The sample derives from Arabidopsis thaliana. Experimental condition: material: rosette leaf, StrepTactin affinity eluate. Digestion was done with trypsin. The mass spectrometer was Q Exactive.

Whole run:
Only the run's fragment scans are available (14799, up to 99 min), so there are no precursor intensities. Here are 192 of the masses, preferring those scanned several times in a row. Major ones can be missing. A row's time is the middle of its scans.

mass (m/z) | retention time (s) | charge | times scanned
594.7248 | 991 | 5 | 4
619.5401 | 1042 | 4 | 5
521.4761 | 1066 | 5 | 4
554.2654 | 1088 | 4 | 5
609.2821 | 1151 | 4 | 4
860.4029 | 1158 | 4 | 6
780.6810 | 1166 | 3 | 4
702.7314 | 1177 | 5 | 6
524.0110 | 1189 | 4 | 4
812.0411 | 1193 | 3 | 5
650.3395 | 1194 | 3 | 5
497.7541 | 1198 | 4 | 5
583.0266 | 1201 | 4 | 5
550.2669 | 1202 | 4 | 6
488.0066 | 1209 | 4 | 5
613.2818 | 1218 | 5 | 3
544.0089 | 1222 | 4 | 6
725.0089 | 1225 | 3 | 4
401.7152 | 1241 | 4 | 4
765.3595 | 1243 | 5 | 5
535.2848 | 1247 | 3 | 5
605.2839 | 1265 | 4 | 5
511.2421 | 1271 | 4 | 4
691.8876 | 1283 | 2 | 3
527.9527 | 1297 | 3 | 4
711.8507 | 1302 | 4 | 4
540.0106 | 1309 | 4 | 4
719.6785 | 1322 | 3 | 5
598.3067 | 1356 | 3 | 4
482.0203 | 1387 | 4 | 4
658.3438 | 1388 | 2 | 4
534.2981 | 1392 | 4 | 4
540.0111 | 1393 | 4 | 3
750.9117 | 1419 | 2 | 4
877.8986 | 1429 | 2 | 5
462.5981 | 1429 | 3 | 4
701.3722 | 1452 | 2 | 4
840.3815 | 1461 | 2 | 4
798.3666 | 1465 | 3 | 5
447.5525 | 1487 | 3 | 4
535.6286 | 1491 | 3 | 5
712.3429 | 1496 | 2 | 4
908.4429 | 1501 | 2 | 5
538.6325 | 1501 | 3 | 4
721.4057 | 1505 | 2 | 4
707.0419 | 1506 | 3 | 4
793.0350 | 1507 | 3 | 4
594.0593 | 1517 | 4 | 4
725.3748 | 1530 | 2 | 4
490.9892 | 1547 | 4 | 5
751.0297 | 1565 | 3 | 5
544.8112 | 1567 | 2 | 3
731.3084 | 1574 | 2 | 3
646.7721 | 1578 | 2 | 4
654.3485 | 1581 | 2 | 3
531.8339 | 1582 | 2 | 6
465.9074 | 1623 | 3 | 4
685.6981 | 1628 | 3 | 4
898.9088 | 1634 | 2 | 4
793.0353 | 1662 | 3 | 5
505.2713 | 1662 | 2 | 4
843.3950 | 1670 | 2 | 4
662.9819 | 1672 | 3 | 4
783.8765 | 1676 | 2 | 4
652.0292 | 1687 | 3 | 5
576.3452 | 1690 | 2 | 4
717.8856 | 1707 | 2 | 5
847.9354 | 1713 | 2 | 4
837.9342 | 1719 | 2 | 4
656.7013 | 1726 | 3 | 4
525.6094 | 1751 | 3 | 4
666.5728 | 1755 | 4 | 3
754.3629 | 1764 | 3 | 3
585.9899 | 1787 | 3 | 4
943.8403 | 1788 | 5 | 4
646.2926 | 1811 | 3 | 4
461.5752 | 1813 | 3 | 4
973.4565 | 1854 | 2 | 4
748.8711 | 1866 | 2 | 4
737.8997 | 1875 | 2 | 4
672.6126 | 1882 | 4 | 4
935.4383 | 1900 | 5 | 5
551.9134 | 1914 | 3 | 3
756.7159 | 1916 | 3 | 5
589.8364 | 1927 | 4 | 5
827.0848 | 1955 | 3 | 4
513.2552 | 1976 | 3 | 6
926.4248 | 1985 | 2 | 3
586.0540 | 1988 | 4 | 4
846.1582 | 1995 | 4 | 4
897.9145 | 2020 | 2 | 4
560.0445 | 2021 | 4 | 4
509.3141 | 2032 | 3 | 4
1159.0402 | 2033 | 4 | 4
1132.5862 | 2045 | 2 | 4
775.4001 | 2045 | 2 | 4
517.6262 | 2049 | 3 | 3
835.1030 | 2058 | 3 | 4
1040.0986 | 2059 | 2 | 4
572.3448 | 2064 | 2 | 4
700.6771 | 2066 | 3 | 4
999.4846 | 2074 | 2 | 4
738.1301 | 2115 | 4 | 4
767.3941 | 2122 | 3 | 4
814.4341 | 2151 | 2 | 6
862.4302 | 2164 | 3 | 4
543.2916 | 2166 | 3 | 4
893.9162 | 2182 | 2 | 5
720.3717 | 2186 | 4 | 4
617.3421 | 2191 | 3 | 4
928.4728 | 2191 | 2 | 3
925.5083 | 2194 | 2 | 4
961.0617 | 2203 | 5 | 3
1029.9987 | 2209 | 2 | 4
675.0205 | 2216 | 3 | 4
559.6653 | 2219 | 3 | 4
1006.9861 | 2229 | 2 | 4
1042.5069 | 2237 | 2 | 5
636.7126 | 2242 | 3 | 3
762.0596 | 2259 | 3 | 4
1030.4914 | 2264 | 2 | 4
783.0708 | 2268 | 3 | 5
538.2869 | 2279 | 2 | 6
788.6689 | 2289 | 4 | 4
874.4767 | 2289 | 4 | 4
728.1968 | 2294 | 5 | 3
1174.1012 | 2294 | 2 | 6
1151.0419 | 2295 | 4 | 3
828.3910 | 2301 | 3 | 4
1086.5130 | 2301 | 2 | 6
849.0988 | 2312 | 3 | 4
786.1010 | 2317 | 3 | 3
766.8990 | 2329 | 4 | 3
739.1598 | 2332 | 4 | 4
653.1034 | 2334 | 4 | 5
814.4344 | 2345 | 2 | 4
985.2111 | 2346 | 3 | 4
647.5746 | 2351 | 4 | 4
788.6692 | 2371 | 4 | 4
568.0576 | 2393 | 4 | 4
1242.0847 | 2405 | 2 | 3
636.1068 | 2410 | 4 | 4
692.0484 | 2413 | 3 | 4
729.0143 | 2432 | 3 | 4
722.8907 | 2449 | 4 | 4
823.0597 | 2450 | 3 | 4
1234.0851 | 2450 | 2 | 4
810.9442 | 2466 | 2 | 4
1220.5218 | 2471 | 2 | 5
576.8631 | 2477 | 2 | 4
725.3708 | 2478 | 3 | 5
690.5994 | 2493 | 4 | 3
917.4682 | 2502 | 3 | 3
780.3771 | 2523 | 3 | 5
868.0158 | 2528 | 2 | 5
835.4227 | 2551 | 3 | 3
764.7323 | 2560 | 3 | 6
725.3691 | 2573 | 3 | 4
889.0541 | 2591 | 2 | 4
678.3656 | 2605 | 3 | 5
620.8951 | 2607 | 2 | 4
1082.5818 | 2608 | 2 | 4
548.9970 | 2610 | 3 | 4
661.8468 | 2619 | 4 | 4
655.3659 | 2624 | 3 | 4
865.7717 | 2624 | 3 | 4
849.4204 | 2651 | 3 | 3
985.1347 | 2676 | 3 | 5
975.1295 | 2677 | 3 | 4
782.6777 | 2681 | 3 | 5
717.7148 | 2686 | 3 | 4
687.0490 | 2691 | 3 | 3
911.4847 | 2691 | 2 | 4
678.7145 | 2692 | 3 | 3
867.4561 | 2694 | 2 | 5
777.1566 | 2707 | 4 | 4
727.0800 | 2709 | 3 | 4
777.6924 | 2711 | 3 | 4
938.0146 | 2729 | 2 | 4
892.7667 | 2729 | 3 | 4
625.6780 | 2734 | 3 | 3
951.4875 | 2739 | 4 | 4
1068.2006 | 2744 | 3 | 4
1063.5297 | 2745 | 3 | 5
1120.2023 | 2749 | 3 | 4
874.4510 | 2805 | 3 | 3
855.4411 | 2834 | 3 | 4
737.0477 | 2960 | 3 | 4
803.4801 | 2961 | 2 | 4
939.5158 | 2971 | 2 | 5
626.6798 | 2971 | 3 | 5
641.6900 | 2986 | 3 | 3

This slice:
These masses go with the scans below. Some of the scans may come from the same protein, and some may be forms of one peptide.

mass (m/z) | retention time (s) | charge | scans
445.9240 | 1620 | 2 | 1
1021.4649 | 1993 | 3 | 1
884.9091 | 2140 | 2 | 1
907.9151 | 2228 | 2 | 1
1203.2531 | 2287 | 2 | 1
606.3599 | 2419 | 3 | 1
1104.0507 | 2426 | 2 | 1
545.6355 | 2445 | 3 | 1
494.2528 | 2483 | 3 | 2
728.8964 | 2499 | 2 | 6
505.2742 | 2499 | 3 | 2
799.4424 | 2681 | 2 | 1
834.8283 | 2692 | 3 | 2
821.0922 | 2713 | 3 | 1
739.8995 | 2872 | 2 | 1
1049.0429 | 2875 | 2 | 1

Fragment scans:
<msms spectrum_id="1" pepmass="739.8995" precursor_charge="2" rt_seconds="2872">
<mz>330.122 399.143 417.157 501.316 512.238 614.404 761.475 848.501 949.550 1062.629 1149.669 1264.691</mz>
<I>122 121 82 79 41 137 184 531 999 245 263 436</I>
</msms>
Fragment annotation:
- y4, 501.316
- y5, 614.404
- y6, 761.475
- y7, 848.501
- y8, 949.550
- y9, 1062.629
- y10, 1149.669
- y11, 1264.691
- b4, 417.157
- b4-H2O, 399.143
- b5-H2O, 512.238
Candidates: {"DVDSLTSFLNLVR": "very high, 99%"}

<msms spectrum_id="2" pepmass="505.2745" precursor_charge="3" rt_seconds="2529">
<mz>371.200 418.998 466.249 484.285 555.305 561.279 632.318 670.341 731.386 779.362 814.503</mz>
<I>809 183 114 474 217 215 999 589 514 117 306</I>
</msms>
Fragment annotation:
- y4, 561.279
- y5, 632.318
- y6, 731.386
- b6, 670.341
Candidates: {"[+57.0215]-VVDLADIVANNWK": "moderate, 70%"}

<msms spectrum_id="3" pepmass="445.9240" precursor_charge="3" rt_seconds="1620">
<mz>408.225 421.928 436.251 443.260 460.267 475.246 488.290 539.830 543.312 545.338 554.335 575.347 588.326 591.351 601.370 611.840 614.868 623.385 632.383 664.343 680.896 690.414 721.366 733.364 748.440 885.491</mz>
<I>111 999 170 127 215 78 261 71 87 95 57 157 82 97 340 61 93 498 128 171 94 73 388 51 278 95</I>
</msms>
Fragment annotation:
- y4, 488.290
- y5, 601.370
- y6, 748.440
- y7, 885.491
- y9++, 543.312
- y10++, 611.840
- b5, 588.326
- internal HSLH, 475.246
Candidates: {"LHSLHFLEIAR": "very high, 99%"}

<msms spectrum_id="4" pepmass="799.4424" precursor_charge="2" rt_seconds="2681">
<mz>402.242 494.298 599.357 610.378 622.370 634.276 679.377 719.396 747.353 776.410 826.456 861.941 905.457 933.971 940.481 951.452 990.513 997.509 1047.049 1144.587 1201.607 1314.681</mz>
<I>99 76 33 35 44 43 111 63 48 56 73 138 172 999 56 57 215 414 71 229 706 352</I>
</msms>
Fragment annotation:
- y4, 494.298
- y6, 679.377
- y7, 826.456
- y8, 940.481
- y9, 997.509
- y10, 1144.587
- y11, 1201.607
- y12, 1314.681
Candidates: {"IAVLGFGNFGQFLSK": "very high, 99%"}

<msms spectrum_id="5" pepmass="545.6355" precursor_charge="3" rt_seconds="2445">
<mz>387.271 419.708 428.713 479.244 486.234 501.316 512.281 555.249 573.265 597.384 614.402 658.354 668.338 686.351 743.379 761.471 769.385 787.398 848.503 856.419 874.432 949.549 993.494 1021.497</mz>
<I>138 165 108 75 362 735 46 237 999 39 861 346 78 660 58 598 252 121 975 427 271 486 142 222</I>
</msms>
Against scan 1, this peptide measures about 156.10 Da heavier. Shared peaks include that scan's y4, y5, y6, y7 and y8. Moved by the same mass: that scan's b4 to 573.265 (b5 here).
Fragment annotation:
- y3, 387.271
- y4, 501.316
- y5, 614.402
- y6, 761.471
- y7, 848.503
- y8, 949.549
- b4, 486.234
- b5, 573.265
- b6, 686.351
- b7, 787.398
- b8, 874.432
- b9, 1021.497
- b6-H2O, 668.338
- b7-H2O, 769.385
- b8-H2O, 856.419
- b8-H2O++, 428.713
- a6, 658.354
Candidates: {"RDVDSLTSFLNLVR": "very high, 99%"}

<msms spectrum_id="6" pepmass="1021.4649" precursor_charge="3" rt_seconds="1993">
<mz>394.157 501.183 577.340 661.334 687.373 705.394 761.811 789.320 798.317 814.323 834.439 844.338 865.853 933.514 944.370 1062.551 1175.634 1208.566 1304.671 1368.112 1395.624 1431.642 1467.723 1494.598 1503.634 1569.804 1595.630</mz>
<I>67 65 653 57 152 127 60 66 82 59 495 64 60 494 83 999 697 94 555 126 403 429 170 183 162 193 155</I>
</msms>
Fragment annotation:
- y5, 577.340
- y6, 705.394
- y7, 834.439
- y8, 933.514
- y9, 1062.551
- y10, 1175.634
- y11, 1304.671
- y12, 1467.723
- y25++, 1431.642
- b14, 1494.598
- b15, 1595.630
- b15++, 798.317
- b17++, 944.370
- b15-H2O++, 789.320
Candidates: {"AEAGGDGEEEEKYETYEIEVEQPYGLK": "high, 90%"}

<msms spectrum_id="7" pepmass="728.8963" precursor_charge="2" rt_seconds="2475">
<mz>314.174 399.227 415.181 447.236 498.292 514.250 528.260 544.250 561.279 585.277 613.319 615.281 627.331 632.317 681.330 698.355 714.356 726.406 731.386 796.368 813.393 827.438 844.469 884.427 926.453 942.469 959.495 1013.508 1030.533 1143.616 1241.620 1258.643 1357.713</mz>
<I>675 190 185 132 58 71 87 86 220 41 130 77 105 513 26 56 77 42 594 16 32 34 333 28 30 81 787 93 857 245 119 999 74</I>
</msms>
Fragment annotation:
- y3, 447.236
- y4, 561.279
- y5, 632.317
- y6, 731.386
- y7, 844.469
- y8, 959.495
- y9, 1030.533
- y10, 1143.616
- y11, 1258.643
- y12, 1357.713
- b3, 314.174
- b5, 498.292
- b6, 613.319
- b7, 726.406
- y4-NH3, 544.250
- y6-NH3, 714.356
- y7-NH3, 827.438
- y8-NH3, 942.469
- y9-NH3, 1013.508
- y11-NH3, 1241.620
- internal VDLA, 399.227
- internal DLAD, 415.181
Candidates: {"VVDLADIVANNWK": "very high, 99%"}

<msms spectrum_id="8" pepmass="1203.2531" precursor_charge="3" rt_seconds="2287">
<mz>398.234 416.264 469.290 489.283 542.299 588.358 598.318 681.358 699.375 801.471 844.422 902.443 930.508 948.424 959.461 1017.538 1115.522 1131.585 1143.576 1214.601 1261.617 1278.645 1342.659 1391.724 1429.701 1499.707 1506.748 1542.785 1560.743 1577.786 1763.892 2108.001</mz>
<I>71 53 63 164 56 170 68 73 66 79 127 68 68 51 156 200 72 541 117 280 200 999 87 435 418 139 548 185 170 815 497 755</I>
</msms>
Fragment annotation:
- y4, 489.283
- y7, 801.471
- y8, 930.508
- y9, 1017.538
- y10, 1131.585
- y11, 1278.645
- y12, 1391.724
- y13, 1506.748
- y14, 1577.786
- y16, 1763.892
- b5, 542.299
- b15, 1499.707
- y11-NH3, 1261.617
- y14-NH3, 1560.743
Candidates: {"GNIKENTN[+0.9840]GNATANVNGTASVADIFNSENVVNLSR with an M+2 precursor": "very low, 35%", "GNIKENTNGNATAN[+0.9840]VNGTASVADIFNSENVVNLSR with an M+2 precursor": "very low, 20%", "GNIKENTNGNATANVN[+0.9840]GTASVADIFNSENVVNLSR with an M+2 precursor": "very low, 15%", "GNIKENTNGN[+0.9840]ATANVNGTASVADIFNSENVVNLSR with an M+2 precursor": "very low, 5%"}

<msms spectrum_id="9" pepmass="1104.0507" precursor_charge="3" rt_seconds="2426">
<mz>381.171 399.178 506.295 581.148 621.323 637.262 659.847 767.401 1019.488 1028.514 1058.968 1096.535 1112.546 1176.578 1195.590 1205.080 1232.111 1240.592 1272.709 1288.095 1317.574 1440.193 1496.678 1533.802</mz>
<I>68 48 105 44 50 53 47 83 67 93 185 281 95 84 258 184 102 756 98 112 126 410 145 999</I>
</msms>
Fragment annotation: nothing assigned
Candidates: not identified

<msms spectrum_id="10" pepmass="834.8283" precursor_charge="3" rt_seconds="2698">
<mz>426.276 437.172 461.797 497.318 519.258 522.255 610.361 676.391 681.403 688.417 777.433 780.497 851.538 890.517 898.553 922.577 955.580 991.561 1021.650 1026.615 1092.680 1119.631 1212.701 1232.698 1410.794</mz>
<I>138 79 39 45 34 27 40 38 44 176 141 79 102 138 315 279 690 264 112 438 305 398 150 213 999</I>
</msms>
Fragment annotation:
- y6, 688.417
- y8, 898.553
- y9, 955.580
- y10, 1026.615
- y11, 1212.701
- y13, 1410.794
- b8, 780.497
- b9, 851.538
- b9++, 426.276
- b10, 922.577
- b10++, 461.797
- b11, 1021.650
- b12, 1092.680
Candidates: {"GLLKPSAIAAVAPTWAGPLPIVFGR": "high, 90%"}

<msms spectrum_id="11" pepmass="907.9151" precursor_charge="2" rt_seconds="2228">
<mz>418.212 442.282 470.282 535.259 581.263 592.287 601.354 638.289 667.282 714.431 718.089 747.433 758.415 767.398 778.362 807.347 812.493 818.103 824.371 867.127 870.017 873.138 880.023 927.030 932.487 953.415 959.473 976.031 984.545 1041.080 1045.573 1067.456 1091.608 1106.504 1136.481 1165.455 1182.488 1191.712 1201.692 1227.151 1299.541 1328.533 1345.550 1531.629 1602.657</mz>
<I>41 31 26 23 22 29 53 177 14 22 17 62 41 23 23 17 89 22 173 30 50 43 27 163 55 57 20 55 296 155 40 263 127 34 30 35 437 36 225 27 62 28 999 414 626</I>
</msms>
Fragment annotation:
- y3, 418.212
- y4, 581.263
- y5, 638.289
- y6, 824.371
- y7, 953.415
- y8, 1067.456
- y9, 1182.488
- y10, 1345.550
- y11, 1531.629
- y12, 1602.657
- b4, 470.282
- y6-NH3, 807.347
- y9-NH3, 1165.455
- y10-NH3, 1328.533
- a4, 442.282
Candidates: {"VIAWYDNEWGYS[+27.9949]QR": "high, 85%"}

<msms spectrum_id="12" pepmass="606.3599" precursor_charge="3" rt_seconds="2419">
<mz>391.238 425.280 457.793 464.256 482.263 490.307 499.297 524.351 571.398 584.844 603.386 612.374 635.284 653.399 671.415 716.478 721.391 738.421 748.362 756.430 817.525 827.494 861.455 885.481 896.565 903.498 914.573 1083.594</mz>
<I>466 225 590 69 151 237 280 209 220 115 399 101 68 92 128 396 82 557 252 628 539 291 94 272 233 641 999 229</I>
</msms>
Fragment annotation:
- y3, 391.238
- y4, 490.307
- y5, 603.386
- y6, 716.478
- y7, 817.525
- y8, 914.573
- y8++, 457.793
- b4, 499.297
- b5, 612.374
- b7, 756.430
- b8, 903.498
- y8-H2O, 896.565
- b4-NH3, 482.263
- b7-H2O, 738.421
- b8-H2O, 885.481
- b10-H2O, 1083.594
- internal PTIL, 425.280
- internal PTILV, 524.351
- internal PTILVF, 671.415
Candidates: {"KELQLGSFPTILVFPK": "very high, 99%"}

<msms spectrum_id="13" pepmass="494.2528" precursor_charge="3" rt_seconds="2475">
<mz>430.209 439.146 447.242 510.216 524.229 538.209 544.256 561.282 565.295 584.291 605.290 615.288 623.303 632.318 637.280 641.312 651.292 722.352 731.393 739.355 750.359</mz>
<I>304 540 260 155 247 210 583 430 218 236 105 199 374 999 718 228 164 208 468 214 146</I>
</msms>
Against scan 7, this peptide measures about 23.96 Da heavier. Recurring here: scan 7's y3, y4, y5 and y6. Moved by the same mass: that scan's b6 to 637.280, b7 to 750.359.
Fragment annotation:
- y3, 447.242
- y4, 561.282
- y5, 632.318
- y6, 731.393
- y10++, 584.291
- b6, 637.280
- b7, 750.359
- y3-NH3, 430.209
- y4-NH3, 544.256
- y5-NH3, 615.288
Candidates: {"VVDLADIVANNWK + an aluminium ion in place of three protons (+23.958 Da) (site open)": "high, 90%"}

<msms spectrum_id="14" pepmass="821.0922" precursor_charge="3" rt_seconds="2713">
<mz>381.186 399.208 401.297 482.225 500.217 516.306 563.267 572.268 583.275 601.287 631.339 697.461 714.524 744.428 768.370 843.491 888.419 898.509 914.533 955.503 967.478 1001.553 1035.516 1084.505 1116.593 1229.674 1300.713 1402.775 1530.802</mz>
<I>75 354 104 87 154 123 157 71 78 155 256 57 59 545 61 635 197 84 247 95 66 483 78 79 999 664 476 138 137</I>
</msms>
Fragment annotation:
- y4, 516.306
- y5, 631.339
- y6, 744.428
- y7, 843.491
- y8, 914.533
- y9, 1001.553
- y10, 1116.593
- y11, 1229.674
- y12, 1300.713
- b6-H2O, 601.287
Candidates: {"[+42.0106]-ATTTTTQGQQTAIDSAVLDDIIR": "high, 90%"}

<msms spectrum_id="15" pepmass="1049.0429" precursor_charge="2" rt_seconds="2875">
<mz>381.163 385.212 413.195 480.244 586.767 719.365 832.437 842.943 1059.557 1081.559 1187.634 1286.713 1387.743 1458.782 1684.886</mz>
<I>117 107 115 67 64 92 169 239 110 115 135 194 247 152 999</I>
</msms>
Fragment annotation:
- y6, 719.365
- y7, 832.437
- y9, 1059.557
- y10, 1187.634
- y11, 1286.713
- y12, 1387.743
- y13, 1458.782
- y15, 1684.886
- y15++, 842.943
- b4, 413.195
- a4, 385.212
Candidates: {"[+42.0106]-AADLPEATVQNILDQESLK": "high, 90%"}

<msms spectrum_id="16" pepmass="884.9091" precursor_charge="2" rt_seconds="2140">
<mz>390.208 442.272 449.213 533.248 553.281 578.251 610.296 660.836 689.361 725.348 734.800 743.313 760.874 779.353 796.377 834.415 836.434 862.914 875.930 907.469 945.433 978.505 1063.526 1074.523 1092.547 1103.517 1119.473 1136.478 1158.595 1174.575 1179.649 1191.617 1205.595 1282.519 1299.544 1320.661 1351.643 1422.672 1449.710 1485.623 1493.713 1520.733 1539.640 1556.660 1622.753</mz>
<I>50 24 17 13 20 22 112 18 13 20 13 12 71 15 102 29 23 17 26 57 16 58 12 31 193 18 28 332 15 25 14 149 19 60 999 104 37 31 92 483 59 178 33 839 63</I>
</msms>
Relative to scan 11, the neutral mass is about 46.01 Da lighter. Shifted by that mass: that scan's y9 to 1136.478, y10 to 1299.544, y11 to 1485.623, y12 to 1556.660.
Fragment annotation:
- y3, 390.208
- y5, 610.296
- y6, 796.377
- y9, 1136.478
- y10, 1299.544
- y11, 1485.623
- y11++, 743.313
- y12, 1556.660
- y6-NH3, 779.353
- y10-NH3, 1282.519
- y11-NH3++, 734.800
- y12-NH3, 1539.640
Candidates: {"VIAWYD[-18.0106]NEWGYSQR": "moderate, 65%", "VIAWYDNE[-18.0106]WGYSQR": "very low, 25%"}

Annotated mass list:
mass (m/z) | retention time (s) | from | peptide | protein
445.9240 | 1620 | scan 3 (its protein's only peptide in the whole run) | LHSLHFLEIAR | RMD5 (rests on one peptide)
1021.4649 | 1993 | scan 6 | AEAGGDGEEEEKYETYEIEVEQPYGLK | MET1
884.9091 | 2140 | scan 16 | VIAWYD[-18.0106]NEWGYSQR (site uncertain) | GAPA1 (or a close relative)
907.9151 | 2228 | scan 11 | VIAWYDNEWGYS[+27.9949]QR | GAPA1 (or a close relative)
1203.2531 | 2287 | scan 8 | GNIKENTN[+0.9840]GNATANVNGTASVADIFNSENVVNLSR with an M+2 precursor (only a guess) | APR3, if the peptide is right
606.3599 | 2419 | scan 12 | KELQLGSFPTILVFPK | APR3
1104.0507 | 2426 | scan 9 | unknown | -
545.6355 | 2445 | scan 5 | RDVDSLTSFLNLVR | APR3
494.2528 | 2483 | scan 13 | VVDLADIVANNWK, carrying an aluminium ion in place of three protons (+23.958 Da) at an undetermined site | GAPA1 (or a close relative)
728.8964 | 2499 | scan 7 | VVDLADIVANNWK | GAPA1 (or a close relative)
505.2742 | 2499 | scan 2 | [+57.0215]-VVDLADIVANNWK (uncertain) | GAPA1 (or a close relative), if the peptide is right
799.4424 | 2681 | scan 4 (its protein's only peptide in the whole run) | IAVLGFGNFGQFLSK | TYRAAT2 (rests on one peptide)
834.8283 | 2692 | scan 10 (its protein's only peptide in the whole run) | GLLKPSAIAAVAPTWAGPLPIVFGR | hypothetical protein (A0A7G2E7B3) (rests on one peptide)
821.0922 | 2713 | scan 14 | [+42.0106]-ATTTTTQGQQTAIDSAVLDDIIR | TOPP4
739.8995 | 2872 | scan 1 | DVDSLTSFLNLVR | APR3
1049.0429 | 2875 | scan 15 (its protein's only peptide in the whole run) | [+42.0106]-AADLPEATVQNILDQESLK | GET3A (rests on one peptide)

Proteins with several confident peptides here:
- Scans 1, 5 and 12: 3 peptides of 5'-adenylylsulfate reductase 3, chloroplastic (APR3, P92980). These scans cover residues 417-432 and 445-458 of its 458 residues. Scan 8 may belong here too.
- Scans 7, 11, 13 and 16: 2 peptides of Glyceraldehyde-3-phosphate dehydrogenase GAPA1, chloroplastic (GAPA1, P25856). These scans cover residues 370-396 of its 396 residues. Each could also come from a close relative. Scan 2 may belong here too.